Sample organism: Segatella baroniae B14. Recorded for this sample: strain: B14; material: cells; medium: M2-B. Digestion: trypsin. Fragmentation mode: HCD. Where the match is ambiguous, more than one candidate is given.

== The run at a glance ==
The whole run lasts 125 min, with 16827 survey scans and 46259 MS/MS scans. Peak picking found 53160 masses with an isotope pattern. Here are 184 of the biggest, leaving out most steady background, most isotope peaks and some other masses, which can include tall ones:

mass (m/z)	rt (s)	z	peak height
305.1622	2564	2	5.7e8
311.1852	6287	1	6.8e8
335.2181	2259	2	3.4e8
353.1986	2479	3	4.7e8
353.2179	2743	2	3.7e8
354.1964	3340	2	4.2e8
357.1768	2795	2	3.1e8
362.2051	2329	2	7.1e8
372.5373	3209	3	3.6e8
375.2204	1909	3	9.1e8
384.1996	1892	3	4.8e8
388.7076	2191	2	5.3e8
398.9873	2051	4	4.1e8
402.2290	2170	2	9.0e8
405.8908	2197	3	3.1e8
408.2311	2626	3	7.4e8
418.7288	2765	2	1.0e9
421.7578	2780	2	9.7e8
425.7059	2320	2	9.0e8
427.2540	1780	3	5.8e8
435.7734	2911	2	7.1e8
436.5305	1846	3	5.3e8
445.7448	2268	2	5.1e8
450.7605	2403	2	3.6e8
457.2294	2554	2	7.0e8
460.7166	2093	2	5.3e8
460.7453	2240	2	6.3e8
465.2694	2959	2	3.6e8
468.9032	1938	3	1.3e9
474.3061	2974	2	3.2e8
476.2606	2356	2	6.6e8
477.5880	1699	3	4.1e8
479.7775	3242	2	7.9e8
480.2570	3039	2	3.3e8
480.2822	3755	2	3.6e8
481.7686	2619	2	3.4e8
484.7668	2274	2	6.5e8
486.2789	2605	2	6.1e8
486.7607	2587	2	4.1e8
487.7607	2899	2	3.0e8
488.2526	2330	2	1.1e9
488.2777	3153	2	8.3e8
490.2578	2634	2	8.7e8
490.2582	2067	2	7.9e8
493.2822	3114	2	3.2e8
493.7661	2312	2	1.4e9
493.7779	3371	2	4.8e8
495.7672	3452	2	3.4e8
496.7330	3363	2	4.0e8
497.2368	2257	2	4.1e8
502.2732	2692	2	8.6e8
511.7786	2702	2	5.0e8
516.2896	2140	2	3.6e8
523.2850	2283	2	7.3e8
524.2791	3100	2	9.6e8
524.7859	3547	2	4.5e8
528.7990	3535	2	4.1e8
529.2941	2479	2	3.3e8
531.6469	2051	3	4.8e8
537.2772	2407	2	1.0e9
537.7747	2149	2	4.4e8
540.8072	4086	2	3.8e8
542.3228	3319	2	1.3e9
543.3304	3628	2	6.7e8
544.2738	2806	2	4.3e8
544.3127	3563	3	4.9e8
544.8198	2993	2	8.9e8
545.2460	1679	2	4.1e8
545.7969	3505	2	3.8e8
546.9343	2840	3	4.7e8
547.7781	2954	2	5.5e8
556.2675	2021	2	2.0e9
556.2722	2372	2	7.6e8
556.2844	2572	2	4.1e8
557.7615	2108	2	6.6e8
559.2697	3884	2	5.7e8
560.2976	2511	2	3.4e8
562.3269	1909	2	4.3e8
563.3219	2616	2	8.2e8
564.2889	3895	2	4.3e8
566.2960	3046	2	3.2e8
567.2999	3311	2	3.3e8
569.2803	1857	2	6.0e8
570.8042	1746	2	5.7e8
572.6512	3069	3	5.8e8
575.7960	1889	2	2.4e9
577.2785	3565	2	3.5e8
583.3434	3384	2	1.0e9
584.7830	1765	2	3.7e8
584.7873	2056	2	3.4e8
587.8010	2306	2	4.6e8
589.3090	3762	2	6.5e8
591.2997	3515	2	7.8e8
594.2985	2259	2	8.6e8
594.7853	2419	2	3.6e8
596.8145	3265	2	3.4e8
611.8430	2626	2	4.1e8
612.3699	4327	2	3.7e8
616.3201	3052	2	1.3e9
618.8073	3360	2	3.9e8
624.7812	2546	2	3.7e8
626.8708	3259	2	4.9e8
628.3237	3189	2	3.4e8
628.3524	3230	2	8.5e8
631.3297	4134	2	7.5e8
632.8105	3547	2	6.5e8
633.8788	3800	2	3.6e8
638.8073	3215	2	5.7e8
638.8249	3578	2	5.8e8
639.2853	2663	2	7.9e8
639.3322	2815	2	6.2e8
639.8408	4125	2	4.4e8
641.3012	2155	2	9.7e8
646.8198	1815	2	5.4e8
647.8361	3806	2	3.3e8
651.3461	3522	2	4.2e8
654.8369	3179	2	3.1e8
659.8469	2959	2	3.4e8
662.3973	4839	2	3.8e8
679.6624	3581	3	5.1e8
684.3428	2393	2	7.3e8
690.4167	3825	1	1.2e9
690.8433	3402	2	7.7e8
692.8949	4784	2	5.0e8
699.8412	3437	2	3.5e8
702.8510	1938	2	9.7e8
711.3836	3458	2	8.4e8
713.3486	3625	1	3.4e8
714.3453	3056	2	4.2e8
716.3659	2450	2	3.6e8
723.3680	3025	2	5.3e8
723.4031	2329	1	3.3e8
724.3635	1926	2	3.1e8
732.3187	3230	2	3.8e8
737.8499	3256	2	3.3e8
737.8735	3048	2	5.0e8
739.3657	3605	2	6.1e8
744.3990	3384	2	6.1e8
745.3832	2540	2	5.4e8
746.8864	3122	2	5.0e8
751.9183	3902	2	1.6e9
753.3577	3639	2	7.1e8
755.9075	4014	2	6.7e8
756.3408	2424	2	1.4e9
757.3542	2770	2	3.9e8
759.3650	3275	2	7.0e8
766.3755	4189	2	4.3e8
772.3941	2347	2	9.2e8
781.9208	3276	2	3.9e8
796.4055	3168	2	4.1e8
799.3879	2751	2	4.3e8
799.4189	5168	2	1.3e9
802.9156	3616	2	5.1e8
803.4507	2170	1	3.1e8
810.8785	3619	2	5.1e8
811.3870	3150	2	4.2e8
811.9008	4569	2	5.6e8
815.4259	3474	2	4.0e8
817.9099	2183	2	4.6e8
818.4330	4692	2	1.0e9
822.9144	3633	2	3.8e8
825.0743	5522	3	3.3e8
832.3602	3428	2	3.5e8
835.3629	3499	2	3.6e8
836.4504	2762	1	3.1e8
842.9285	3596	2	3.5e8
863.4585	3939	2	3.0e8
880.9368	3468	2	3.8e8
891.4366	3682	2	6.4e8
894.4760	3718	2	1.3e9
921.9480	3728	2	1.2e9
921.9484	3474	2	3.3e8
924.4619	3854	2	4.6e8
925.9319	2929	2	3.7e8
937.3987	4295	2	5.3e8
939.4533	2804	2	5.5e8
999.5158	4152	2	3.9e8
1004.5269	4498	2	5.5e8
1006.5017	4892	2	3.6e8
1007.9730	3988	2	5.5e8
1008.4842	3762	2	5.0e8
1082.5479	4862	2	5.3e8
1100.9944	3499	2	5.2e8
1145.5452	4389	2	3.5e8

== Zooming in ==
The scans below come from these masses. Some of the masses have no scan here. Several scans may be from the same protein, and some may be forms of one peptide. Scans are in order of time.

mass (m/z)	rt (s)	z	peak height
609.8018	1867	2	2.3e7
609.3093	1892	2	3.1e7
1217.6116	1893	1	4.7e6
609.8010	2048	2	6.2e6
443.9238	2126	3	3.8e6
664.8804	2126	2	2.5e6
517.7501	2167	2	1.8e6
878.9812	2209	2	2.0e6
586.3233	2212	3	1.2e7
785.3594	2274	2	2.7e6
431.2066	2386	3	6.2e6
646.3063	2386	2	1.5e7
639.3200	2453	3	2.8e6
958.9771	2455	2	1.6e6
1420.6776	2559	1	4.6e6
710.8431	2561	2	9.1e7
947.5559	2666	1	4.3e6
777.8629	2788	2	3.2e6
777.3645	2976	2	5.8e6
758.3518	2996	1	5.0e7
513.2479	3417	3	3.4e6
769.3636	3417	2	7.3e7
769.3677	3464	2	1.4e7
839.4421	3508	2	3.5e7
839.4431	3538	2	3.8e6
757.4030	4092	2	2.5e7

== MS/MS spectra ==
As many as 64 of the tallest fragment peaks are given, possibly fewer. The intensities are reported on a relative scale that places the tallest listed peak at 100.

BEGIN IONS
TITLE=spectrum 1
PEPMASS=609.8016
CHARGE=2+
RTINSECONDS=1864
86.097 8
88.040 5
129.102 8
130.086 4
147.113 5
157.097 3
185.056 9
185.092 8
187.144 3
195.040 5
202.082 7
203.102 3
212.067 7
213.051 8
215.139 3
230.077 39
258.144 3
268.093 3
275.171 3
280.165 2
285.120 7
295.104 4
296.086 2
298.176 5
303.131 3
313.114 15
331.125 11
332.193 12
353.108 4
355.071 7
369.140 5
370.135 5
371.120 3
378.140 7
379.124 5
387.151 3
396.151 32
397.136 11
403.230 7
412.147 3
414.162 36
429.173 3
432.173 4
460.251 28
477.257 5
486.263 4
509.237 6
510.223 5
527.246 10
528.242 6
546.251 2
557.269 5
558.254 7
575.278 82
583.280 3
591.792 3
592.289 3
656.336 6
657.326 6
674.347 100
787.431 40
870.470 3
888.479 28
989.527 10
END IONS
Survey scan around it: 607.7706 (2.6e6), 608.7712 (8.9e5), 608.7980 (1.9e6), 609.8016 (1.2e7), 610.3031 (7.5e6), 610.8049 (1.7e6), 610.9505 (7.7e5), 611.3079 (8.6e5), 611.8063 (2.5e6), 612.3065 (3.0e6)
Annotated peaks:
| m/z | ion |
|---|---|
| 147.11 | y(1) |
| 275.17 | y(2) |
| 332.19 | y(3) |
| 403.23 | y(4) |
| 460.25 | y(5) |
| 575.28 | y(6) |
| 674.35 | y(7) |
| 787.43 | y(8) |
| 888.48 | y(9) |
| 989.53 | y(10) |
| 230.08 | b(2) |
| 331.13 | b(3) |
| 432.17 | b(4) |
| 129.10 | y(1)-H2O |
| 130.09 | y(1)-NH3 |
| 258.14 | y(2)-NH3 |
| 558.25 | y(6)-NH3 |
| 657.33 | y(7)-NH3 |
| 870.47 | y(9)-H2O |
| 486.26 | y(10)-H2O++ |
| 212.07 | b(2)-H2O |
| 213.05 | b(2)-NH3 |
| 313.11 | b(3)-H2O |
| 414.16 | b(4)-H2O |
| 527.25 | b(5)-H2O |
| 88.04 | a(1) |
| 202.08 | a(2) |
| 303.13 | a(3) |
| 185.09 | internal-TT-H2O |
| 187.14 | internal-TI-CO |
| 203.10 | internal-TT |
| 215.14 | internal-TI |
| 86.10 | imm. L/I |
Best candidate: DNTTIVN[+0.9840]GAGQK
Est. probability: 99%

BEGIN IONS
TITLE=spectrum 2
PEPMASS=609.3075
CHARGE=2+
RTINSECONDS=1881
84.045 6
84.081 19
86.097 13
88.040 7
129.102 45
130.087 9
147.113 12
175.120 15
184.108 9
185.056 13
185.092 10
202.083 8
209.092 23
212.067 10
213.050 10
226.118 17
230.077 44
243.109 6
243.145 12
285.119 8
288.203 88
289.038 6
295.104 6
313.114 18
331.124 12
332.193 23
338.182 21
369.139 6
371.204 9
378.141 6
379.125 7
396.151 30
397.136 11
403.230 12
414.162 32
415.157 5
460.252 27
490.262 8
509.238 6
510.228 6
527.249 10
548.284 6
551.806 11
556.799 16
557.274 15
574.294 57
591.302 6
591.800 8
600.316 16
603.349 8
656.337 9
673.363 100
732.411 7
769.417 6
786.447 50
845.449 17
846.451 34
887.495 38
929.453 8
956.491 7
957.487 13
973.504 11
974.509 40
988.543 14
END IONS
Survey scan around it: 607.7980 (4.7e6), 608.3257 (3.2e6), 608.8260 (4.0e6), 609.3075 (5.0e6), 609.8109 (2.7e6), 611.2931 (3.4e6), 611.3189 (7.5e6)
Against scan 1, this peptide measures about 0.99 Da lighter. Recurring here: that scan's b(2), b(3), y(1), y(3), y(4) and y(5). Moved by the same mass: scan 1's y(6) to 574.29, y(7) to 673.36, y(8) to 786.45, y(9) to 887.50, y(10) to 988.54.
Annotated peaks:
| m/z | ion |
|---|---|
| 147.11 | y(1) |
| 332.19 | y(3) |
| 403.23 | y(4) |
| 460.25 | y(5) |
| 574.29 | y(6) |
| 673.36 | y(7) |
| 786.45 | y(8) |
| 887.50 | y(9) |
| 988.54 | y(10) |
| 230.08 | b(2) |
| 331.12 | b(3) |
| 129.10 | y(1)-H2O |
| 130.09 | y(1)-NH3 |
| 656.34 | y(7)-NH3 |
| 769.42 | y(8)-NH3 |
| 212.07 | b(2)-H2O |
| 213.05 | b(2)-NH3 |
| 313.11 | b(3)-H2O |
| 414.16 | b(4)-H2O |
| 527.25 | b(5)-H2O |
| 88.04 | a(1) |
| 202.08 | a(2) |
| 243.11 | internal-NGA |
| 84.05 | imm. Q-NH3 |
| 84.08 | imm. K-NH3 |
| 86.10 | imm. L/I |
Best candidate: DNTTIVNGAGQK
Est. probability: 99%

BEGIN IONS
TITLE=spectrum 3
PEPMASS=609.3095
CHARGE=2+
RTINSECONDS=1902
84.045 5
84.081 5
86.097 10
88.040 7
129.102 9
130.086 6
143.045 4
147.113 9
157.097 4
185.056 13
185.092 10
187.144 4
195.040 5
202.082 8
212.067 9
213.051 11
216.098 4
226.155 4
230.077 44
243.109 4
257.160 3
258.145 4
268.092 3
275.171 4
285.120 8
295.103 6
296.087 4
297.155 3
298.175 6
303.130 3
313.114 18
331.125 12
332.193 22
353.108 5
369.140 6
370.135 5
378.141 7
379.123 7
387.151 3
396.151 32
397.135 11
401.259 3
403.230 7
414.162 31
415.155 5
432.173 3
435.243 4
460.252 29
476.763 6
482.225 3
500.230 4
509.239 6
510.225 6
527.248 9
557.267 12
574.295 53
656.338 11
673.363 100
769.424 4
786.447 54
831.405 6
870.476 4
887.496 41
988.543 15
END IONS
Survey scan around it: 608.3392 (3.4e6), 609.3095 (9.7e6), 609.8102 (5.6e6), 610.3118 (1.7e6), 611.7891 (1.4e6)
Same precursor as scan 2 and at about the same time. Shared peaks include that scan's y(3), y(4), y(5), y(6), y(7), y(8), y(9) and y(10).
Annotated peaks:
| m/z | ion |
|---|---|
| 147.11 | y(1) |
| 275.17 | y(2) |
| 332.19 | y(3) |
| 403.23 | y(4) |
| 460.25 | y(5) |
| 574.30 | y(6) |
| 673.36 | y(7) |
| 786.45 | y(8) |
| 887.50 | y(9) |
| 988.54 | y(10) |
| 230.08 | b(2) |
| 331.13 | b(3) |
| 432.17 | b(4) |
| 129.10 | y(1)-H2O |
| 130.09 | y(1)-NH3 |
| 257.16 | y(2)-H2O |
| 258.15 | y(2)-NH3 |
| 557.27 | y(6)-NH3 |
| 656.34 | y(7)-NH3 |
| 769.42 | y(8)-NH3 |
| 870.48 | y(9)-NH3 |
| 435.24 | y(9)-H2O++ |
| 212.07 | b(2)-H2O |
| 213.05 | b(2)-NH3 |
| 313.11 | b(3)-H2O |
| 414.16 | b(4)-H2O |
| 527.25 | b(5)-H2O |
| 88.04 | a(1) |
| 202.08 | a(2) |
| 303.13 | a(3) |
| 216.10 | internal-NT |
| 243.11 | internal-NGA |
| 84.05 | imm. Q-NH3 |
| 84.08 | imm. K-NH3 |
| 86.10 | imm. L/I |
Best candidate: DNTTIVNGAGQK
Est. probability: 99%

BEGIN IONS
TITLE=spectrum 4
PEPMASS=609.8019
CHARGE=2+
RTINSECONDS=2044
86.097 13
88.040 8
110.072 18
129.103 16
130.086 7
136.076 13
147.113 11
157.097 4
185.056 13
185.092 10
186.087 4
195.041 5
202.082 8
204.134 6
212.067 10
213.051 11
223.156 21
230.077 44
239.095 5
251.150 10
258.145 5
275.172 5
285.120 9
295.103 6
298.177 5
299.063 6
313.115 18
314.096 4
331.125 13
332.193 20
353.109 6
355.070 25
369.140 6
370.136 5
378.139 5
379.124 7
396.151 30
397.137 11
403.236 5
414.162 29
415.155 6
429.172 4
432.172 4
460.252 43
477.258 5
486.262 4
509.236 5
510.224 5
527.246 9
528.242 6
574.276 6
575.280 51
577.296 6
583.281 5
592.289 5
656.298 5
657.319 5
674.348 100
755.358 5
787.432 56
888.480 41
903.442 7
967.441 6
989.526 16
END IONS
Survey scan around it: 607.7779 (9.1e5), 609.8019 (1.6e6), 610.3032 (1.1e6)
Same precursor as scan 1, but 3 min later. Recurring here: scan 1's y(2), y(3), y(5), y(6), y(7), y(8), y(9) and y(10).
Annotated peaks:
| m/z | ion |
|---|---|
| 147.11 | y(1) |
| 275.17 | y(2) |
| 332.19 | y(3) |
| 460.25 | y(5) |
| 575.28 | y(6) |
| 674.35 | y(7) |
| 787.43 | y(8) |
| 888.48 | y(9) |
| 989.53 | y(10) |
| 230.08 | b(2) |
| 331.13 | b(3) |
| 432.17 | b(4) |
| 129.10 | y(1)-H2O |
| 130.09 | y(1)-NH3 |
| 258.15 | y(2)-NH3 |
| 657.32 | y(7)-NH3 |
| 486.26 | y(10)-H2O++ |
| 212.07 | b(2)-H2O |
| 213.05 | b(2)-NH3 |
| 313.12 | b(3)-H2O |
| 314.10 | b(3)-NH3 |
| 414.16 | b(4)-H2O |
| 527.25 | b(5)-H2O |
| 88.04 | a(1) |
| 202.08 | a(2) |
| 186.09 | internal-GQ |
| 86.10 | imm. L/I |
Best candidate: DNTTIVN[+0.9840]GAGQK
Est. probability: 99%

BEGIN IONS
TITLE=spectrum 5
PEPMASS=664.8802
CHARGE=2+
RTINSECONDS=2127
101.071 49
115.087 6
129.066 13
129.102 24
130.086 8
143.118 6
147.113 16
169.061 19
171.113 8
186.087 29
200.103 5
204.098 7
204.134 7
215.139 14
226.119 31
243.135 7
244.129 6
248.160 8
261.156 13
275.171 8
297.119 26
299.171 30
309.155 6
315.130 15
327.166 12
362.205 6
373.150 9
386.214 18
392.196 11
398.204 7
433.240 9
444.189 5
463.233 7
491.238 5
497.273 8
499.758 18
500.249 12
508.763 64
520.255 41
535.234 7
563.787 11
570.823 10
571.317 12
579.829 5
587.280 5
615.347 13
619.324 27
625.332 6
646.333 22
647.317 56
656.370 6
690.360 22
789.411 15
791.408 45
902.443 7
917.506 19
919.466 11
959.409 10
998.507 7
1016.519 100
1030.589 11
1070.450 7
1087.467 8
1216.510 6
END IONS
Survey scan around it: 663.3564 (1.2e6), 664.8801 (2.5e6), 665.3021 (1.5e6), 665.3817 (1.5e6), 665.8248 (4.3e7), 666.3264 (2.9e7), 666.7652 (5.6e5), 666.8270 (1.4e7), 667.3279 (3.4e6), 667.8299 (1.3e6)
Annotated peaks:
| m/z | ion |
|---|---|
| 147.11 | y(1) |
| 248.16 | y(2) |
| 362.21 | y(3) |
| 433.24 | y(4) |
| 789.41 | y(7) |
| 917.51 | y(8) |
| 1030.59 | y(9) |
| 579.83 | y(10)++ |
| 615.35 | y(11)++ |
| 171.11 | b(2) |
| 299.17 | b(3) |
| 129.10 | y(1)-H2O |
| 130.09 | y(1)-NH3 |
| 570.82 | y(10)-H2O++ |
| 571.32 | y(10)-NH3++ |
| 143.12 | a(2) |
| 656.37 | prec-NH3++ |
| 101.07 | imm. Q |
Best candidate: VAQIKNEIANTK
Est. probability: 99%
Probably co-isolated: EGQPQTAVGAMNK, 2+, precursor 665.82. Ions: y(2) 261.16, b(3) 315.13, y(3) 392.20, y(4) 463.23, y(5) 520.26, y(6) 619.32, y(7) 690.36, y(8) 791.41, y(9) 919.47, y(10) 1016.52

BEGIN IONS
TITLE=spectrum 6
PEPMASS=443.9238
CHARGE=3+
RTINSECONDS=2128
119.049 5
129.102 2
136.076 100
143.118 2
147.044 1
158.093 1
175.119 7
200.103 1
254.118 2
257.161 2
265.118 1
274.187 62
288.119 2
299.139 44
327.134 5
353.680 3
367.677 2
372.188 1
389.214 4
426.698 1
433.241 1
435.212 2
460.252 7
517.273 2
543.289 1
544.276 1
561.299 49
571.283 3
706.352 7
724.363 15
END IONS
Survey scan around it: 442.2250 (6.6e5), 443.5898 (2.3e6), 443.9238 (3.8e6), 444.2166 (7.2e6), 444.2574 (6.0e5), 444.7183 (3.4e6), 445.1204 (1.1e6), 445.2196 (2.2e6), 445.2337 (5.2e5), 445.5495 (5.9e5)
Annotated peaks:
| m/z | ion |
|---|---|
| 433.24 | y(4) |
| 129.10 | y(1)-H2O |
| 143.12 | a(2) |
Best candidate: VAQIKNEIANTK picked at isotope +1
Est. probability: 60%
Not ruled out: anything else - 40%

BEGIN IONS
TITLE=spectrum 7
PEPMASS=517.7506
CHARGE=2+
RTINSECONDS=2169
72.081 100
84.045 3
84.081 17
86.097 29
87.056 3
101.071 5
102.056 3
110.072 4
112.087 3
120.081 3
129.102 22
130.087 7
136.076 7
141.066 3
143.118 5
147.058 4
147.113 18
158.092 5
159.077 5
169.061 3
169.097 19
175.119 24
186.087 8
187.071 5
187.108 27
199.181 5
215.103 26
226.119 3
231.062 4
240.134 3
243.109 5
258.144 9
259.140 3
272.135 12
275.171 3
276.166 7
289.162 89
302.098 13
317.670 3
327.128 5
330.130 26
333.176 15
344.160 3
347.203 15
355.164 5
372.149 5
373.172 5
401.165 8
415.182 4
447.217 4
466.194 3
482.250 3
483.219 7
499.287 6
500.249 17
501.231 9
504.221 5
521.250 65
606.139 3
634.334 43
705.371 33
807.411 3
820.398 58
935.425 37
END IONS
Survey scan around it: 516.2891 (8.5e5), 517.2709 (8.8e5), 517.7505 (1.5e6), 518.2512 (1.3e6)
Annotated peaks:
| m/z | ion |
|---|---|
| 175.12 | y(1) |
| 276.17 | y(2) |
| 347.20 | y(3) |
| 521.25 | y(4) |
| 634.33 | y(5) |
| 317.67 | y(5)++ |
| 705.37 | y(6) |
| 820.40 | y(7) |
| 935.43 | y(8) |
| 215.10 | b(2) |
| 330.13 | b(3) |
| 401.17 | b(4) |
| 158.09 | y(1)-NH3 |
| 259.14 | y(2)-NH3 |
| 504.22 | y(4)-NH3 |
| 187.11 | a(2) |
| 373.17 | a(4) |
| 159.08 | internal-DA-CO |
| 187.07 | internal-DA |
| 231.06 | internal-DD |
| 302.10 | internal-DDA |
| 415.18 | internal-DDAL |
| 72.08 | imm. V |
| 86.10 | imm. L/I |
| 112.09 | imm. R-NH3 |
Best candidate: VDDALC[+71.0371]ATR
Est. probability: 90%

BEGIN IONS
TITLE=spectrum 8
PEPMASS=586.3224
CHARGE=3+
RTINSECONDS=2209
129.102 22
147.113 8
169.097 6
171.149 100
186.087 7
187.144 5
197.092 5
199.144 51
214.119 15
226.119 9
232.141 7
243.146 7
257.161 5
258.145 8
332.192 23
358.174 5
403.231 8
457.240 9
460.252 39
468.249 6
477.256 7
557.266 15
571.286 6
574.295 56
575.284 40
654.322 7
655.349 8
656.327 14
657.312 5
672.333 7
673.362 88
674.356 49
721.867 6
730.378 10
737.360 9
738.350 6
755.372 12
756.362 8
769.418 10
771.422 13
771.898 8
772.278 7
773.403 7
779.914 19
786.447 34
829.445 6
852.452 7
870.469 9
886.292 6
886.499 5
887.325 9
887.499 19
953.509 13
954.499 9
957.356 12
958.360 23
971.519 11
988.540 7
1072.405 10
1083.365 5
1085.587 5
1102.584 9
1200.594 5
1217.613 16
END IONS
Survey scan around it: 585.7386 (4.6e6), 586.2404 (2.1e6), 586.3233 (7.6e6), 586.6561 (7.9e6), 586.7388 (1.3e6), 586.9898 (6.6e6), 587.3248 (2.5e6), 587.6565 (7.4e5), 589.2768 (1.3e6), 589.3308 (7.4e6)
Against scan 3, the neutral mass is about 539.34 Da heavier. Shared peaks include that scan's y(3), y(4), y(5), y(6), y(7), y(8), y(9) and y(10). Shifted by that mass: that scan's b(2) to 769.42 (b(7) here), b(3) to 870.47 (b(8) here), b(4) to 971.52 (b(9) here).
Annotated peaks:
| m/z | ion |
|---|---|
| 147.11 | y(1) |
| 332.19 | y(3) |
| 403.23 | y(4) |
| 460.25 | y(5) |
| 574.30 | y(6) |
| 673.36 | y(7) |
| 786.45 | y(8) |
| 887.50 | y(9) |
| 988.54 | y(10) |
| 1102.58 | y(11) |
| 1217.61 | y(12) |
| 730.38 | y(14)++ |
| 779.91 | y(15)++ |
| 829.45 | y(16)++ |
| 199.14 | b(2) |
| 769.42 | b(7) |
| 870.47 | b(8) |
| 971.52 | b(9) |
| 129.10 | y(1)-H2O |
| 257.16 | y(2)-H2O |
| 258.15 | y(2)-NH3 |
| 557.27 | y(6)-NH3 |
| 1200.59 | y(12)-NH3 |
| 721.87 | y(14)-NH3++ |
| 852.45 | b(8)-H2O |
| 953.51 | b(9)-H2O |
| 954.50 | b(9)-NH3 |
| 477.26 | b(9)-H2O++ |
| 171.15 | a(2) |
| 186.09 | internal-GQ |
| 214.12 | internal-VN |
| 243.15 | internal-NK |
| 358.17 | internal-NKD |
| 457.24 | internal-VNKD |
Best candidate: VVVNKDNTTIVNGAGQK
Est. probability: 99%

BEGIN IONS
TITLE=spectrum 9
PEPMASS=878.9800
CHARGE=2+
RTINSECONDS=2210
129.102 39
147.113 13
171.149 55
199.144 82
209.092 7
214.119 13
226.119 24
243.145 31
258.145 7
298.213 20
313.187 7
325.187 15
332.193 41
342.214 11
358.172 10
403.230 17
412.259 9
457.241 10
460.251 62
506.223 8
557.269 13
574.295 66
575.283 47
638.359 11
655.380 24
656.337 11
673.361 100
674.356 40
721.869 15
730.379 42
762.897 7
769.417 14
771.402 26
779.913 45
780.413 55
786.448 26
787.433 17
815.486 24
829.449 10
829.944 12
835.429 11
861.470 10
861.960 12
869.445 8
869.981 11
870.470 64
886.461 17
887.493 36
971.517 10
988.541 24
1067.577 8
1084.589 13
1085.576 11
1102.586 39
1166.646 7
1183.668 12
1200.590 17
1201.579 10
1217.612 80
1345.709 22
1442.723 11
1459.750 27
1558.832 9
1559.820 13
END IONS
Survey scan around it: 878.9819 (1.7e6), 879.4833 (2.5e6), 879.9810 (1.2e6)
Same neutral mass as scan 8, at another charge and at about the same time. Shared peaks include that scan's y(8), y(9), y(10), y(11), y(12), y(14)++, y(15)++ and y(16)++.
Annotated peaks:
| m/z | ion |
|---|---|
| 147.11 | y(1) |
| 332.19 | y(3) |
| 403.23 | y(4) |
| 460.25 | y(5) |
| 574.30 | y(6) |
| 673.36 | y(7) |
| 786.45 | y(8) |
| 887.49 | y(9) |
| 988.54 | y(10) |
| 1102.59 | y(11) |
| 1217.61 | y(12) |
| 1345.71 | y(13) |
| 1459.75 | y(14) |
| 730.38 | y(14)++ |
| 1558.83 | y(15) |
| 779.91 | y(15)++ |
| 829.45 | y(16)++ |
| 199.14 | b(2) |
| 298.21 | b(3) |
| 412.26 | b(4) |
| 655.38 | b(6) |
| 769.42 | b(7) |
| 870.47 | b(8) |
| 971.52 | b(9) |
| 1183.67 | b(11) |
| 129.10 | y(1)-H2O |
| 258.15 | y(2)-NH3 |
| 557.27 | y(6)-NH3 |
| 656.34 | y(7)-NH3 |
| 1200.59 | y(12)-NH3 |
| 1442.72 | y(14)-NH3 |
| 721.87 | y(14)-NH3++ |
| 771.40 | y(15)-NH3++ |
| 1067.58 | b(10)-NH3 |
| 1166.65 | b(11)-NH3 |
| 171.15 | a(2) |
| 869.98 | prec-H2O++ |
| 214.12 | internal-VN |
| 243.15 | internal-NK |
| 313.19 | internal-VVN |
| 342.21 | internal-VNK |
| 358.17 | internal-NKD |
| 457.24 | internal-VNKD |
| 780.41 | y(15)++ 13C |
| 829.94 | y(16)++ 13C |
Best candidate: VVVNKDNTTIVNGAGQK
Est. probability: 99%

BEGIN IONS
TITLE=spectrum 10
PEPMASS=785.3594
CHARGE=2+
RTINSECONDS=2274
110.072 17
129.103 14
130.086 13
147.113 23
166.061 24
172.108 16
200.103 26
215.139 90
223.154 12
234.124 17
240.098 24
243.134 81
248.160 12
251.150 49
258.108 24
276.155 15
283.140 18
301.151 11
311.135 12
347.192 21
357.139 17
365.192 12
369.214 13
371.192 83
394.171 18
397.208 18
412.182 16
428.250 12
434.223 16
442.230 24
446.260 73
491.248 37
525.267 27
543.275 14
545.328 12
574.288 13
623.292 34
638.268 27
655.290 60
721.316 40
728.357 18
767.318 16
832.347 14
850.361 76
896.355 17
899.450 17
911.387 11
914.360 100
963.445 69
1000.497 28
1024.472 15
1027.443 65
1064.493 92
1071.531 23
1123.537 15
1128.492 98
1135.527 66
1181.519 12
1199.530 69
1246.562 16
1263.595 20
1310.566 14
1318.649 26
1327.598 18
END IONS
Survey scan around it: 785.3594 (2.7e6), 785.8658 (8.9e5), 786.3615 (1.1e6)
Annotated peaks:
| m/z | ion |
|---|---|
| 147.11 | y(1) |
| 276.16 | y(2) |
| 347.19 | y(3) |
| 434.22 | y(4) |
| 491.25 | y(5) |
| 914.36 | y(8) |
| 1027.44 | y(9) |
| 1128.49 | y(10) |
| 1199.53 | y(11) |
| 1327.60 | y(12) |
| 243.13 | b(2) |
| 371.19 | b(3) |
| 442.23 | b(4) |
| 543.28 | b(5) |
| 129.10 | y(1)-H2O |
| 130.09 | y(1)-NH3 |
| 721.32 | y(7)-CH4SO |
| 850.36 | y(8)-CH4SO |
| 896.36 | y(8)-H2O |
| 963.45 | y(9)-CH4SO |
| 1064.49 | y(10)-CH4SO |
| 1135.53 | y(11)-CH4SO |
| 1181.52 | y(11)-H2O |
| 1263.60 | y(12)-CH4SO |
| 1310.57 | y(12)-NH3 |
| 655.29 | y(12)-H2O++ |
| 525.27 | b(5)-H2O |
| 215.14 | a(2) |
| 172.11 | internal-QA-CO |
| 200.10 | internal-QA |
| 240.10 | internal-EQ-H2O |
| 258.11 | internal-EQ |
| 283.14 | internal-QAT-H2O |
| 301.15 | internal-QAT |
Best candidate: LEQATLEM[+15.9949]M[+15.9949]GSAEK
Est. probability: 99%
Probably co-isolated: IHNSDTDAGIVPTTK, 2+, precursor 784.90. Ions: y(2) 248.16, b(2) 251.15, b(3) 365.19, y(4) 446.26, y(5) 545.33, b(9) 911.39, b(10) 1024.47, b(11) 1123.54, y(13) 1318.65

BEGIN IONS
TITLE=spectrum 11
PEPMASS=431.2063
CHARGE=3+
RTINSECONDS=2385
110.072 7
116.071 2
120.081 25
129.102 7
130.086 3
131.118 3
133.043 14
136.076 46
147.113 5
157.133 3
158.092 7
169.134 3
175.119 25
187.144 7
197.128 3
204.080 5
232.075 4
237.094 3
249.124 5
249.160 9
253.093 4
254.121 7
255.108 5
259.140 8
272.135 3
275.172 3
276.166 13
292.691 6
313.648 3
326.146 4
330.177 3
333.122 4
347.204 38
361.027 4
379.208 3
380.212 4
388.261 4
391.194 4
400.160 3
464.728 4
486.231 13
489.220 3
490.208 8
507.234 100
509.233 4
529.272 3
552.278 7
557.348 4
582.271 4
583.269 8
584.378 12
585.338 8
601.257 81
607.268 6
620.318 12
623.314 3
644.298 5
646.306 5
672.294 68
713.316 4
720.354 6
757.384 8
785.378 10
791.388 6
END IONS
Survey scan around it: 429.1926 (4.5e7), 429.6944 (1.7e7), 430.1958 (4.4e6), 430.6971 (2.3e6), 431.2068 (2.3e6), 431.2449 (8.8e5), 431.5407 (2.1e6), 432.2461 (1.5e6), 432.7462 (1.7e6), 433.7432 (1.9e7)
Compared with scan 7, the neutral mass is about 257.11 Da heavier. Recurring here: that scan's y(1), y(2) and y(3).
Annotated peaks:
| m/z | ion |
|---|---|
| 175.12 | y(1) |
| 276.17 | y(2) |
| 347.20 | y(3) |
| 507.23 | y(4) |
| 254.12 | y(4)++ |
| 620.32 | y(5) |
| 272.14 | b(2) |
| 486.23 | b(4) |
| 601.26 | b(5) |
| 672.29 | b(6) |
| 785.38 | b(7) |
| 158.09 | y(1)-NH3 |
| 259.14 | y(2)-NH3 |
| 330.18 | y(3)-NH3 |
| 489.22 | y(4)-H2O |
| 490.21 | y(4)-NH3 |
| 255.11 | b(2)-NH3 |
| 644.30 | a(6) |
| 757.38 | a(7) |
| 646.31 | prec++ |
| 204.08 | internal-C[+57.0215]A-CO |
| 232.08 | internal-C[+57.0215]A |
| 333.12 | internal-C[+57.0215]AT |
| 133.04 | imm. C(cam) |
Best candidate: DRVDDALC[+57.0215]ATR
Est. probability: 99%

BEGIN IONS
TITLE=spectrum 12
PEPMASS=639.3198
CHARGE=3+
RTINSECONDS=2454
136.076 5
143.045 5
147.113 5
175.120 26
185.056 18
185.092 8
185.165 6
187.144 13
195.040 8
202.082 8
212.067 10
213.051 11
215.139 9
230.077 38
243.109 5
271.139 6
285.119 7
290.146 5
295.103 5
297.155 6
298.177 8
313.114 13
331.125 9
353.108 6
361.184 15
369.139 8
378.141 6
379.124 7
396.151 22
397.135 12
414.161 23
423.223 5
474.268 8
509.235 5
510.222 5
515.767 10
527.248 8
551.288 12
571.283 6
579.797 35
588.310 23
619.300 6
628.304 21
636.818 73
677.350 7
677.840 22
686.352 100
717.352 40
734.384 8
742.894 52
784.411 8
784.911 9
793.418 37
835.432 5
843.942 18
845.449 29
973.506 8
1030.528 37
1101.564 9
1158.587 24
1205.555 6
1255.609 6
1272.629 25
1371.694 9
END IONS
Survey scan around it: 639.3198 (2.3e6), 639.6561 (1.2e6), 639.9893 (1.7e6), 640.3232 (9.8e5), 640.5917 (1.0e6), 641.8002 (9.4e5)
Relative to scan 3, the neutral mass is about 698.33 Da heavier. The peaks in common include scan 3's b(2) and b(3). Moved by the same mass: that scan's y(1) to 845.45 (y(7) here), y(2) to 973.51 (y(8) here), y(3) to 1030.53 (y(9) here), y(4) to 1101.56 (y(10) here), y(5) to 1158.59 (y(11) here).
Annotated peaks:
| m/z | ion |
|---|---|
| 175.12 | y(1) |
| 290.15 | y(2) |
| 361.18 | y(3) |
| 474.27 | y(4) |
| 588.31 | y(5) |
| 717.35 | y(6) |
| 845.45 | y(7) |
| 423.22 | y(7)++ |
| 973.51 | y(8) |
| 1030.53 | y(9) |
| 515.77 | y(9)++ |
| 1101.56 | y(10) |
| 551.29 | y(10)++ |
| 1158.59 | y(11) |
| 579.80 | y(11)++ |
| 1272.63 | y(12) |
| 636.82 | y(12)++ |
| 1371.69 | y(13) |
| 686.35 | y(13)++ |
| 742.89 | y(14)++ |
| 793.42 | y(15)++ |
| 843.94 | y(16)++ |
| 230.08 | b(2) |
| 331.13 | b(3) |
| 571.28 | y(5)-NH3 |
| 1255.61 | y(12)-NH3 |
| 628.30 | y(12)-NH3++ |
| 677.35 | y(13)-H2O++ |
| 677.84 | y(13)-NH3++ |
| 734.38 | y(14)-NH3++ |
| 784.41 | y(15)-H2O++ |
| 784.91 | y(15)-NH3++ |
| 835.43 | y(16)-NH3++ |
| 212.07 | b(2)-H2O |
| 213.05 | b(2)-NH3 |
| 313.11 | b(3)-H2O |
| 414.16 | b(4)-H2O |
| 527.25 | b(5)-H2O |
| 202.08 | a(2) |
| 187.14 | internal-TI-CO |
| 215.14 | internal-TI |
| 243.11 | internal-NGA |
| 271.14 | internal-VNG |
Best candidate: DNTTIVNGAGQKENIADR
Est. probability: 99%

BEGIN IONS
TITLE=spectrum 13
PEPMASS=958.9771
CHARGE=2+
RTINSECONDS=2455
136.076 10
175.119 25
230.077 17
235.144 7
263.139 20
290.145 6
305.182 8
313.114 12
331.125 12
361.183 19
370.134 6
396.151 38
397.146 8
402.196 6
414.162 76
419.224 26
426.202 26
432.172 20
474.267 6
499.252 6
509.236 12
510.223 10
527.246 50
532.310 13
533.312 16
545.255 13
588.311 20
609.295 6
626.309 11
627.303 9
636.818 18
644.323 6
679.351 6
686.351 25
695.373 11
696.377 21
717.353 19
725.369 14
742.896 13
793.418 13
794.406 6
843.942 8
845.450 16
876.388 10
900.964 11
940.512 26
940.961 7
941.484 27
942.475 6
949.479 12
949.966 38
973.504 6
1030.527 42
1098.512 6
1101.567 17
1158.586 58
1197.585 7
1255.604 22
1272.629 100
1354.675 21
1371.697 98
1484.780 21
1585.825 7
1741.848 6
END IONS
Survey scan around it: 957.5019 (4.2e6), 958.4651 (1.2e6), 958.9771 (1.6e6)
Annotated peaks:
| m/z | ion |
|---|---|
| 175.12 | y(1) |
| 290.15 | y(2) |
| 361.18 | y(3) |
| 474.27 | y(4) |
| 588.31 | y(5) |
| 717.35 | y(6) |
| 845.45 | y(7) |
| 973.50 | y(8) |
| 1030.53 | y(9) |
| 1101.57 | y(10) |
| 1158.59 | y(11) |
| 1272.63 | y(12) |
| 636.82 | y(12)++ |
| 1371.70 | y(13) |
| 686.35 | y(13)++ |
| 1484.78 | y(14) |
| 742.90 | y(14)++ |
| 1585.83 | y(15) |
| 793.42 | y(15)++ |
| 843.94 | y(16)++ |
| 900.96 | y(17)++ |
| 230.08 | b(2) |
| 331.13 | b(3) |
| 432.17 | b(4) |
| 545.26 | b(5) |
| 644.32 | b(6) |
| 1741.85 | b(17) |
| 1255.60 | y(12)-NH3 |
| 1354.68 | y(13)-NH3 |
| 313.11 | b(3)-H2O |
| 414.16 | b(4)-H2O |
| 527.25 | b(5)-H2O |
| 626.31 | b(6)-H2O |
| 627.30 | b(6)-NH3 |
| 949.48 | prec-H2O++ |
| 949.97 | prec-NH3++ |
Best candidate: DNTTIVNGAGQKENIADR picked at isotope +1
Est. probability: 99%

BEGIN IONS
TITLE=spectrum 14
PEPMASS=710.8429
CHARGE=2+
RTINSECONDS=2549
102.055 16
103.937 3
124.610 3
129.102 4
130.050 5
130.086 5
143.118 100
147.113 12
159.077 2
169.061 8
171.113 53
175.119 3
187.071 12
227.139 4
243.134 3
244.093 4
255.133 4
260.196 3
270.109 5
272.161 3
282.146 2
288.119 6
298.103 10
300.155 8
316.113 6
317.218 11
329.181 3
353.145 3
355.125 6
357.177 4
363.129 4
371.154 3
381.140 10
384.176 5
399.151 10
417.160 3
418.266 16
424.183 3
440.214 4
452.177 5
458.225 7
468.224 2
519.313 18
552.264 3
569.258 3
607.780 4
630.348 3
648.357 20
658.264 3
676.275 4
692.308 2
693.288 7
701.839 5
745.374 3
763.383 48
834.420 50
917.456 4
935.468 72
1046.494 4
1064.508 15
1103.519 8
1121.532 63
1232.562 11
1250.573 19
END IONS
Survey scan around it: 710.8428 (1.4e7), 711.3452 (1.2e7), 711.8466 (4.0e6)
Annotated peaks:
| m/z | ion |
|---|---|
| 147.11 | y(1) |
| 260.20 | y(2) |
| 317.22 | y(3) |
| 418.27 | y(4) |
| 519.31 | y(5) |
| 648.36 | y(6) |
| 763.38 | y(7) |
| 834.42 | y(8) |
| 935.47 | y(9) |
| 1064.51 | y(10) |
| 1121.53 | y(11) |
| 1250.57 | y(12) |
| 171.11 | b(2) |
| 300.16 | b(3) |
| 357.18 | b(4) |
| 129.10 | y(1)-H2O |
| 130.09 | y(1)-NH3 |
| 630.35 | y(6)-H2O |
| 745.37 | y(7)-H2O |
| 917.46 | y(9)-H2O |
| 1046.49 | y(10)-H2O |
| 1103.52 | y(11)-H2O |
| 552.26 | y(11)-H2O++ |
| 1232.56 | y(12)-H2O |
| 282.15 | b(3)-H2O |
| 569.26 | b(6)-H2O |
| 143.12 | a(2) |
| 272.16 | a(3) |
| 329.18 | a(4) |
| 701.84 | prec-H2O++ |
| 159.08 | internal-TG |
| 169.06 | internal-EG-H2O |
| 187.07 | internal-EG |
| 243.13 | internal-LE |
| 270.11 | internal-GET-H2O |
| 288.12 | internal-GET |
| 298.10 | internal-EGE-H2O |
| 316.11 | internal-EGE |
| 417.16 | internal-EGET |
| 102.06 | imm. E |
Best candidate: GLEGETADETTGIK
Est. probability: 99%

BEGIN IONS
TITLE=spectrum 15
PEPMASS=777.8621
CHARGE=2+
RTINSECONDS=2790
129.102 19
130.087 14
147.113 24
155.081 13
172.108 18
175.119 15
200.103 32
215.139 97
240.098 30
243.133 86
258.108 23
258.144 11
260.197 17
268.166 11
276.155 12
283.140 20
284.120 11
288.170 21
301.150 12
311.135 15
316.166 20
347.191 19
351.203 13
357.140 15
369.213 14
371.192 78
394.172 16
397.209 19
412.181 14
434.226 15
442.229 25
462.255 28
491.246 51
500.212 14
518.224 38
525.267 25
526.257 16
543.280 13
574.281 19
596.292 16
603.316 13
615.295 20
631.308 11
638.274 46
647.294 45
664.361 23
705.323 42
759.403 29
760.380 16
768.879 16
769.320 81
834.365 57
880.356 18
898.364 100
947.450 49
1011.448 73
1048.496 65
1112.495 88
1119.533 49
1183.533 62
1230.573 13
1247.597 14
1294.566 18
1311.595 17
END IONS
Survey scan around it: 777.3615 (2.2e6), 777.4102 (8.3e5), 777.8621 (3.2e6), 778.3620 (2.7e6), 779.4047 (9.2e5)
Annotated peaks:
| m/z | ion |
|---|---|
| 147.11 | y(1) |
| 276.16 | y(2) |
| 347.19 | y(3) |
| 434.23 | y(4) |
| 491.25 | y(5) |
| 769.32 | y(7) |
| 898.36 | y(8) |
| 1011.45 | y(9) |
| 1112.50 | y(10) |
| 1183.53 | y(11) |
| 1311.60 | y(12) |
| 243.13 | b(2) |
| 371.19 | b(3) |
| 442.23 | b(4) |
| 543.28 | b(5) |
| 129.10 | y(1)-H2O |
| 130.09 | y(1)-NH3 |
| 258.14 | y(2)-H2O |
| 574.28 | y(6)-CH4SO |
| 705.32 | y(7)-CH4SO |
| 834.37 | y(8)-CH4SO |
| 880.36 | y(8)-H2O |
| 947.45 | y(9)-CH4SO |
| 1048.50 | y(10)-CH4SO |
| 1119.53 | y(11)-CH4SO |
| 1247.60 | y(12)-CH4SO |
| 1294.57 | y(12)-NH3 |
| 647.29 | y(12)-H2O++ |
| 525.27 | b(5)-H2O |
| 215.14 | a(2) |
| 172.11 | internal-QA-CO |
| 200.10 | internal-QA |
| 240.10 | internal-EQ-H2O |
| 258.11 | internal-EQ |
| 283.14 | internal-QAT-H2O |
| 301.15 | internal-QAT |
Best candidate: LEQATLEMM[+15.9949]GSAEK picked at isotope +1
Est. probability: 90%
Not ruled out: LEQATLEM[+15.9949]MGSAEK picked at isotope +1 - 5%
Too few site-determining ions to place the modification firmly.

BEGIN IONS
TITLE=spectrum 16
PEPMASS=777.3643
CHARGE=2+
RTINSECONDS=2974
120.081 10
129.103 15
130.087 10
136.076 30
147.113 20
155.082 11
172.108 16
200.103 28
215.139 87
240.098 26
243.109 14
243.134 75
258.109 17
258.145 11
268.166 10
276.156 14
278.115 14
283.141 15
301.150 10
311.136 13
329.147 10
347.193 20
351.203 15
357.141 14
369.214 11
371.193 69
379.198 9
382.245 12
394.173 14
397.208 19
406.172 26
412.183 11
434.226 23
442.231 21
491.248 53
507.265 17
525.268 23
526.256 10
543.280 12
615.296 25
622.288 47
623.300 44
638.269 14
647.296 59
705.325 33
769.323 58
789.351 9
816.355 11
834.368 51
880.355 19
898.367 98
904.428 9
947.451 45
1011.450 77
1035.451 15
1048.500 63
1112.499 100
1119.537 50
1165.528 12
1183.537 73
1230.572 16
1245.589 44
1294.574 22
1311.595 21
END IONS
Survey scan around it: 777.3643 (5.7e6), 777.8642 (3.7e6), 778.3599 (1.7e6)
Relative to scan 10, this peptide measures about 15.99 Da lighter. Shared peaks include scan 10's b(3), b(4), b(5), y(1), y(2), y(3), y(4) and y(5). Moved by the same mass: that scan's y(8) to 898.37, y(9) to 1011.45, y(10) to 1112.50, y(11) to 1183.54, y(12) to 1311.60.
Annotated peaks:
| m/z | ion |
|---|---|
| 147.11 | y(1) |
| 276.16 | y(2) |
| 347.19 | y(3) |
| 434.23 | y(4) |
| 491.25 | y(5) |
| 622.29 | y(6) |
| 769.32 | y(7) |
| 898.37 | y(8) |
| 1011.45 | y(9) |
| 1112.50 | y(10) |
| 1183.54 | y(11) |
| 1311.60 | y(12) |
| 243.13 | b(2) |
| 371.19 | b(3) |
| 442.23 | b(4) |
| 543.28 | b(5) |
| 129.10 | y(1)-H2O |
| 130.09 | y(1)-NH3 |
| 258.15 | y(2)-H2O |
| 705.33 | y(7)-CH4SO |
| 834.37 | y(8)-CH4SO |
| 880.36 | y(8)-H2O |
| 947.45 | y(9)-CH4SO |
| 1048.50 | y(10)-CH4SO |
| 1119.54 | y(11)-CH4SO |
| 1165.53 | y(11)-H2O |
| 1294.57 | y(12)-NH3 |
| 647.30 | y(12)-H2O++ |
| 525.27 | b(5)-H2O |
| 526.26 | b(5)-NH3 |
| 215.14 | a(2) |
| 172.11 | internal-QA-CO |
| 200.10 | internal-QA |
| 240.10 | internal-EQ-H2O |
| 258.11 | internal-EQ |
| 283.14 | internal-QAT-H2O |
| 301.15 | internal-QAT |
| 311.14 | internal-EQA-H2O |
| 329.15 | internal-EQA |
Best candidate: LEQATLEM[+15.9949]MGSAEK
Est. probability: 95%

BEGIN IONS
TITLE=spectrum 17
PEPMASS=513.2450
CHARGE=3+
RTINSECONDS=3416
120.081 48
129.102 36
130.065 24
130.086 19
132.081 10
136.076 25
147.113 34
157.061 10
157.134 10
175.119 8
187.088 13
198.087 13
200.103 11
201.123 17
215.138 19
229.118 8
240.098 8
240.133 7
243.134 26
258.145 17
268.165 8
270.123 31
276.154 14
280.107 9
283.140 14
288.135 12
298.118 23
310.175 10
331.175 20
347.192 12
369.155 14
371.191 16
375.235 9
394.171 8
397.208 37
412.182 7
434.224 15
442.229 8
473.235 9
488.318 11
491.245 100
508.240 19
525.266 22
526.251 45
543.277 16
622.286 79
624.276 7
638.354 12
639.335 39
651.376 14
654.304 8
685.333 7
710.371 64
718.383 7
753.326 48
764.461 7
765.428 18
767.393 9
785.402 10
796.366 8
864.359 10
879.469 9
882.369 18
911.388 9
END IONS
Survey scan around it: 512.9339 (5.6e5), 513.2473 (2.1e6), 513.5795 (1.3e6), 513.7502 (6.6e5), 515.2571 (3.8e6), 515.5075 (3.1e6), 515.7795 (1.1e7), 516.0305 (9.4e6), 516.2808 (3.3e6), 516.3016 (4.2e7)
Against scan 16, the neutral mass is about 16.00 Da lighter. Shared peaks include that scan's b(4), b(5), y(1), y(2), y(3), y(4), y(5) and y(6). Moved by the same mass: that scan's y(7) to 753.33, y(8) to 882.37.
Annotated peaks:
| m/z | ion |
|---|---|
| 147.11 | y(1) |
| 276.15 | y(2) |
| 347.19 | y(3) |
| 434.22 | y(4) |
| 491.25 | y(5) |
| 622.29 | y(6) |
| 753.33 | y(7) |
| 882.37 | y(8) |
| 243.13 | b(2) |
| 371.19 | b(3) |
| 442.23 | b(4) |
| 543.28 | b(5) |
| 785.40 | b(7) |
| 129.10 | y(1)-H2O |
| 130.09 | y(1)-NH3 |
| 258.15 | y(2)-H2O |
| 473.24 | y(5)-H2O |
| 864.36 | y(8)-H2O |
| 525.27 | b(5)-H2O |
| 526.25 | b(5)-NH3 |
| 638.35 | b(6)-H2O |
| 639.34 | b(6)-NH3 |
| 767.39 | b(7)-H2O |
| 215.14 | a(2) |
| 200.10 | internal-QA |
Best candidate: LEQATLEMMGSAEK
Est. probability: 99%
Probably co-isolated: FNNYLSIR, 2+, precursor 513.77. Ions: y(1) 175.12, y(3) 375.24, y(4) 488.32, y(6) 765.43, y(7) 879.47

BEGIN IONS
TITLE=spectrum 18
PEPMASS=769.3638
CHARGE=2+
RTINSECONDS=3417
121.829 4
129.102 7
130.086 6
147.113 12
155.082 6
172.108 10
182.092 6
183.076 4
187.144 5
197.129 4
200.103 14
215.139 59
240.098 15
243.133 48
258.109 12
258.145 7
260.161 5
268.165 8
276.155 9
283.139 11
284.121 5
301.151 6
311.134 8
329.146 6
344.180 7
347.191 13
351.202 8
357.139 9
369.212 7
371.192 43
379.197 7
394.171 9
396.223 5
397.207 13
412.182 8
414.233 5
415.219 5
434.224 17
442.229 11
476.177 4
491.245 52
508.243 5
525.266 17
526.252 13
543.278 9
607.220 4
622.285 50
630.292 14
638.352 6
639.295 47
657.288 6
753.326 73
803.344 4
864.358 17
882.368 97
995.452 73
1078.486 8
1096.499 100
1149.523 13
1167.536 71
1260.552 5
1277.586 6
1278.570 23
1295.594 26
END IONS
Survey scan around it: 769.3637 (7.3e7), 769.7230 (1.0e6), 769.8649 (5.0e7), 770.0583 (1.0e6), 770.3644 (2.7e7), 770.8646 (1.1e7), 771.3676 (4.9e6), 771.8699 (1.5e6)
The same neutral mass as scan 17, at another charge and at about the same time. Recurring here: scan 17's y(1), y(2), y(3), y(4), y(5), y(6), y(7) and y(8).
Annotated peaks:
| m/z | ion |
|---|---|
| 147.11 | y(1) |
| 276.16 | y(2) |
| 347.19 | y(3) |
| 434.22 | y(4) |
| 491.25 | y(5) |
| 622.29 | y(6) |
| 753.33 | y(7) |
| 882.37 | y(8) |
| 995.45 | y(9) |
| 1096.50 | y(10) |
| 1167.54 | y(11) |
| 1295.59 | y(12) |
| 243.13 | b(2) |
| 371.19 | b(3) |
| 442.23 | b(4) |
| 543.28 | b(5) |
| 129.10 | y(1)-H2O |
| 130.09 | y(1)-NH3 |
| 258.15 | y(2)-H2O |
| 864.36 | y(8)-H2O |
| 1078.49 | y(10)-H2O |
| 1149.52 | y(11)-H2O |
| 1277.59 | y(12)-H2O |
| 1278.57 | y(12)-NH3 |
| 639.30 | y(12)-H2O++ |
| 525.27 | b(5)-H2O |
| 526.25 | b(5)-NH3 |
| 638.35 | b(6)-H2O |
| 215.14 | a(2) |
| 414.23 | a(4) |
| 172.11 | internal-QA-CO |
| 200.10 | internal-QA |
| 240.10 | internal-EQ-H2O |
| 258.11 | internal-EQ |
| 283.14 | internal-QAT-H2O |
| 301.15 | internal-QAT |
| 311.13 | internal-EQA-H2O |
| 329.15 | internal-EQA |
| 344.18 | internal-TLE |
| 415.22 | internal-ATLE |
Best candidate: LEQATLEMMGSAEK
Est. probability: 99%

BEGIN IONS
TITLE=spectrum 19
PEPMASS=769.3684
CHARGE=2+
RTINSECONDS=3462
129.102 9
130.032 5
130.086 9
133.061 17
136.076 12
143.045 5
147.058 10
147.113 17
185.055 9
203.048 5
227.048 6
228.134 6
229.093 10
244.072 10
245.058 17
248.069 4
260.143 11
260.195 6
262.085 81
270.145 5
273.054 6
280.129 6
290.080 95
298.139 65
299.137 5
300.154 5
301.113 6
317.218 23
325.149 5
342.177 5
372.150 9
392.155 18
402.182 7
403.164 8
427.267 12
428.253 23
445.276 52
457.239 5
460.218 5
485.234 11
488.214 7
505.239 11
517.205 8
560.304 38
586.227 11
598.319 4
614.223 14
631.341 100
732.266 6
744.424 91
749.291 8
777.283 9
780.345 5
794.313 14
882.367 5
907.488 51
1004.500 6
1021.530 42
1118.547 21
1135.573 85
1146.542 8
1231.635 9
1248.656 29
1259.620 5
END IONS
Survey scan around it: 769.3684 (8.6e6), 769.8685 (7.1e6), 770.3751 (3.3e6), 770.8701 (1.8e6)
Annotated peaks:
| m/z | ion |
|---|---|
| 147.11 | y(1) |
| 882.37 | y(8) |
| 129.10 | y(1)-H2O |
| 130.09 | y(1)-NH3 |
Best candidate: LEQATLEMMGSAEK
Est. probability: 60%
Not ruled out: anything else - 40%

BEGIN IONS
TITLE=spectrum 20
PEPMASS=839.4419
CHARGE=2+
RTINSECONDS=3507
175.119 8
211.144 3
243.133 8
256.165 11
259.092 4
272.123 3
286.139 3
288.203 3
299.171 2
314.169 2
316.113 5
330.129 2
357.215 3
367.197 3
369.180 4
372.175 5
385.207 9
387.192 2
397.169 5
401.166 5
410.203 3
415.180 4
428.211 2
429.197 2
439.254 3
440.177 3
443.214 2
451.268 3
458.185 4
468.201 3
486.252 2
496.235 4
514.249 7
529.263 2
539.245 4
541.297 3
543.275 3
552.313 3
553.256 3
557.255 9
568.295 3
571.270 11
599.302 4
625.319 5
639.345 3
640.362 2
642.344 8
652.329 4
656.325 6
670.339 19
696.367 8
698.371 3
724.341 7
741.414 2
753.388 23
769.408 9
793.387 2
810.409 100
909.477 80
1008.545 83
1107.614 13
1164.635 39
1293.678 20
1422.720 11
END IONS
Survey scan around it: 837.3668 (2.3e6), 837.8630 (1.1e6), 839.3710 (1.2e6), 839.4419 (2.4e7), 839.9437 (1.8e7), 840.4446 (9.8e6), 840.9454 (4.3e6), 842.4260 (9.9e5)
Annotated peaks:
| m/z | ion |
|---|---|
| 175.12 | y(1) |
| 288.20 | y(2) |
| 451.27 | y(3) |
| 552.31 | y(4) |
| 639.35 | y(5) |
| 696.37 | y(6) |
| 753.39 | y(7) |
| 810.41 | y(8) |
| 909.48 | y(9) |
| 1008.55 | y(10) |
| 1107.61 | y(11) |
| 1164.64 | y(12) |
| 1293.68 | y(13) |
| 1422.72 | y(14) |
| 256.17 | b(3) |
| 385.21 | b(4) |
| 514.25 | b(5) |
| 571.27 | b(6) |
| 670.34 | b(7) |
| 769.41 | b(8) |
| 793.39 | y(8)-NH3 |
| 367.20 | b(4)-H2O |
| 496.24 | b(5)-H2O |
| 553.26 | b(6)-H2O |
| 652.33 | b(7)-H2O |
| 357.22 | a(4) |
| 486.25 | a(5) |
| 543.28 | a(6) |
| 642.34 | a(7) |
| 741.41 | a(8) |
| 243.13 | internal-IE |
| 259.09 | internal-EE |
| 286.14 | internal-EGV |
| 314.17 | internal-AIE |
| 316.11 | internal-EEG |
| 372.18 | internal-IEE |
| 415.18 | internal-EEGV |
| 429.20 | internal-IEEG |
| 443.21 | internal-AIEE |
Best candidate: AAIEEGVVVGGGSTYIR
Est. probability: 99%

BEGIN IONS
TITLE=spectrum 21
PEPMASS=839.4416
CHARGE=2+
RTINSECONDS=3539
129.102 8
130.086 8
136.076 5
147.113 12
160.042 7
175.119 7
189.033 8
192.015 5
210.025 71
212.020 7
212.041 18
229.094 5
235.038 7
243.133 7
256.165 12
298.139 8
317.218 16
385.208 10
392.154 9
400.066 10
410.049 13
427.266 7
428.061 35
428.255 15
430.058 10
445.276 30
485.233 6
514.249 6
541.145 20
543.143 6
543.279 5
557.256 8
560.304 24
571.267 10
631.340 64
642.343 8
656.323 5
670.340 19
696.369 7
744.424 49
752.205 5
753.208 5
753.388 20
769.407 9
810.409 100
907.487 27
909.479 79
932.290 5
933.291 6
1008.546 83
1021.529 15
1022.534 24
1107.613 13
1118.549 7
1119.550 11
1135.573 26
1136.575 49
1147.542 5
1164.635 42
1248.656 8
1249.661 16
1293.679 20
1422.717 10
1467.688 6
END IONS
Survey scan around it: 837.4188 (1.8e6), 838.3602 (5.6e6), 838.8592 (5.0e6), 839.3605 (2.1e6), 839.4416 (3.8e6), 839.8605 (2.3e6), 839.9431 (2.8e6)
The same precursor as scan 20. The peaks in common include that scan's y(7), y(8), y(9), y(10), y(11), y(12), y(13) and y(14).
Annotated peaks:
| m/z | ion |
|---|---|
| 175.12 | y(1) |
| 696.37 | y(6) |
| 753.39 | y(7) |
| 810.41 | y(8) |
| 909.48 | y(9) |
| 1008.55 | y(10) |
| 1107.61 | y(11) |
| 1164.64 | y(12) |
| 1293.68 | y(13) |
| 1422.72 | y(14) |
| 256.17 | b(3) |
| 385.21 | b(4) |
| 514.25 | b(5) |
| 571.27 | b(6) |
| 670.34 | b(7) |
| 769.41 | b(8) |
| 907.49 | b(10)-H2O |
| 1021.53 | b(12)-H2O |
| 543.28 | a(6) |
| 642.34 | a(7) |
| 243.13 | internal-IE |
| 136.08 | imm. Y |
Best candidate: AAIEEGVVVGGGSTYIR
Est. probability: 99%

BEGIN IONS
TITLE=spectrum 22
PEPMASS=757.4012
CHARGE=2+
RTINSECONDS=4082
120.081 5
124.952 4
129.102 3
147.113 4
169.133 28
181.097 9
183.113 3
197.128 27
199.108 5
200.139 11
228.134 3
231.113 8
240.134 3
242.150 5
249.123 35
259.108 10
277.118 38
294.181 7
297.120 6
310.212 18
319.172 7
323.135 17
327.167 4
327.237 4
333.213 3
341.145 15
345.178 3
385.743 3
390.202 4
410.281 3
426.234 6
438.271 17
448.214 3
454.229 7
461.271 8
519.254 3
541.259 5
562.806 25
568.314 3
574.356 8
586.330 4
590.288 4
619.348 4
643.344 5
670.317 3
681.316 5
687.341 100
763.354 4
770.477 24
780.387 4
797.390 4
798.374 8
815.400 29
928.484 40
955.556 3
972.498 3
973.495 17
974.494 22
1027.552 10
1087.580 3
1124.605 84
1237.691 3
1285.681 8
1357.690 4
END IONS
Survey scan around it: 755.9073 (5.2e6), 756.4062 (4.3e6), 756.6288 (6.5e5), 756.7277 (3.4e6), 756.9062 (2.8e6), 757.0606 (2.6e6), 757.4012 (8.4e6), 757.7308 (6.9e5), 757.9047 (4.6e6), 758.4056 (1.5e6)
Annotated peaks:
| m/z | ion |
|---|---|
| 319.17 | y(3) |
| 448.21 | y(4) |
| 519.25 | y(5) |
| 590.29 | y(6) |
| 687.34 | y(7) |
| 815.40 | y(8) |
| 928.48 | y(9) |
| 1027.55 | y(10) |
| 1124.61 | y(11) |
| 562.81 | y(11)++ |
| 1237.69 | y(12) |
| 619.35 | y(12)++ |
| 277.12 | b(2) |
| 390.20 | b(3) |
| 670.32 | y(7)-NH3 |
| 797.39 | y(8)-H2O |
| 798.37 | y(8)-NH3 |
| 259.11 | b(2)-H2O |
| 568.31 | b(5)-H2O |
| 249.12 | a(2) |
| 169.13 | internal-PV-CO |
| 197.13 | internal-PV |
| 240.13 | internal-PAA |
| 242.15 | internal-LQ |
| 310.21 | internal-LPV |
| 438.27 | internal-PVLQ |
| 120.08 | imm. F |
Best candidate: EFLPVLQPAAESGR
Est. probability: 99%

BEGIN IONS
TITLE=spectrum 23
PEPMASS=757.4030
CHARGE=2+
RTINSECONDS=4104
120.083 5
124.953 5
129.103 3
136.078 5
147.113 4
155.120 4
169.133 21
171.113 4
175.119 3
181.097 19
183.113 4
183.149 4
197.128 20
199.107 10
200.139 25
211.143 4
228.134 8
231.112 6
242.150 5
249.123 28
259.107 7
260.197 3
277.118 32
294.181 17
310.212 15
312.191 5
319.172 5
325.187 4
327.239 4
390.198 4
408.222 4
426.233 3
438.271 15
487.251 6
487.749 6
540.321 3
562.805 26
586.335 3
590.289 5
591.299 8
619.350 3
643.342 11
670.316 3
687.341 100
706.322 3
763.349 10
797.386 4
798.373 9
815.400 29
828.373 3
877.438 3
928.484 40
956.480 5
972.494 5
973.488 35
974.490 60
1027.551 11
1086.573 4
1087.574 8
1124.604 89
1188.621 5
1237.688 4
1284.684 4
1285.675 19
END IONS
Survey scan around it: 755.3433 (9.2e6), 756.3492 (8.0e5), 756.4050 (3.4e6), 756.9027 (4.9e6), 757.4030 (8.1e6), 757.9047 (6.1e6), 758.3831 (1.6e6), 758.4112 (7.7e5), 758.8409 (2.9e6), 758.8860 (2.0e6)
Same precursor as scan 22 and at about the same time. Recurring here: that scan's y(7), y(8), y(9), y(10), y(11), y(11)++, y(12) and y(12)++.
Annotated peaks:
| m/z | ion |
|---|---|
| 175.12 | y(1) |
| 319.17 | y(3) |
| 590.29 | y(6) |
| 687.34 | y(7) |
| 815.40 | y(8) |
| 928.48 | y(9) |
| 1027.55 | y(10) |
| 1124.60 | y(11) |
| 562.81 | y(11)++ |
| 1237.69 | y(12) |
| 619.35 | y(12)++ |
| 277.12 | b(2) |
| 390.20 | b(3) |
| 487.25 | b(4) |
| 670.32 | y(7)-NH3 |
| 797.39 | y(8)-H2O |
| 798.37 | y(8)-NH3 |
| 259.11 | b(2)-H2O |
| 249.12 | a(2) |
| 169.13 | internal-PV-CO |
| 183.15 | internal-LP-CO |
| 197.13 | internal-PV |
| 211.14 | internal-LP |
| 242.15 | internal-LQ |
| 310.21 | internal-LPV |
| 438.27 | internal-PVLQ |
| 120.08 | imm. F |
Best candidate: EFLPVLQPAAESGR
Est. probability: 99%

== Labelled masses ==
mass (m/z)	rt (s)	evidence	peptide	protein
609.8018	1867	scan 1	DNTTIVN[+0.9840]GAGQK	groL
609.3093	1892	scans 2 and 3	DNTTIVNGAGQK	groL
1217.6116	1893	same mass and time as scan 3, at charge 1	DNTTIVNGAGQK	groL
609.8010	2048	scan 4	DNTTIVN[+0.9840]GAGQK	groL
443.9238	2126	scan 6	VAQIKNEIANTK picked at isotope +1 (uncertain)	groL, if the peptide is right
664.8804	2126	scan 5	VAQIKNEIANTK	groL
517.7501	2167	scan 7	VDDALC[+71.0371]ATR	groL
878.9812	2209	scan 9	VVVNKDNTTIVNGAGQK	groL
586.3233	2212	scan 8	VVVNKDNTTIVNGAGQK	groL
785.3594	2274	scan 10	LEQATLEM[+15.9949]M[+15.9949]GSAEK	groL
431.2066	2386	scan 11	DRVDDALC[+57.0215]ATR	groL
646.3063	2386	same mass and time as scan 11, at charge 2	DRVDDALC[+57.0215]ATR	groL
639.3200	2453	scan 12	DNTTIVNGAGQKENIADR	groL
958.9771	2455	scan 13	DNTTIVNGAGQKENIADR picked at isotope +1	groL
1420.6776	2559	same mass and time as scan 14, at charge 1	GLEGETADETTGIK	groL
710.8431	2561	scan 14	GLEGETADETTGIK	groL
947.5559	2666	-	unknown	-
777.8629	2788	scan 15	LEQATLEMM[+15.9949]GSAEK picked at isotope +1 (site uncertain)	groL
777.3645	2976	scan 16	LEQATLEM[+15.9949]MGSAEK	groL
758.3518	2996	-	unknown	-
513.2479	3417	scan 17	LEQATLEMMGSAEK	groL
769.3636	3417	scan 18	LEQATLEMMGSAEK	groL
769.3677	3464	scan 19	LEQATLEMMGSAEK (uncertain)	groL, if the peptide is right
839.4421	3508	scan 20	AAIEEGVVVGGGSTYIR	groL
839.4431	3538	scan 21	AAIEEGVVVGGGSTYIR	groL
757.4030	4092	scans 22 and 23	EFLPVLQPAAESGR	groL

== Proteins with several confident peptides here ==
- Scans 1, 2, 3, 4, 5, 7, 8, 9, 10, 11, 12, 13, 14, 15, 16, 17, 18, 20, 21, 22 and 23: 10 peptides of Chaperonin GroEL (groL, D8DZI6, Segatella baroniae). These scans cover residues 232-245, 309-357, 394-421 and 428-441 of its 540 residues. Scans 6 and 19 may belong here too.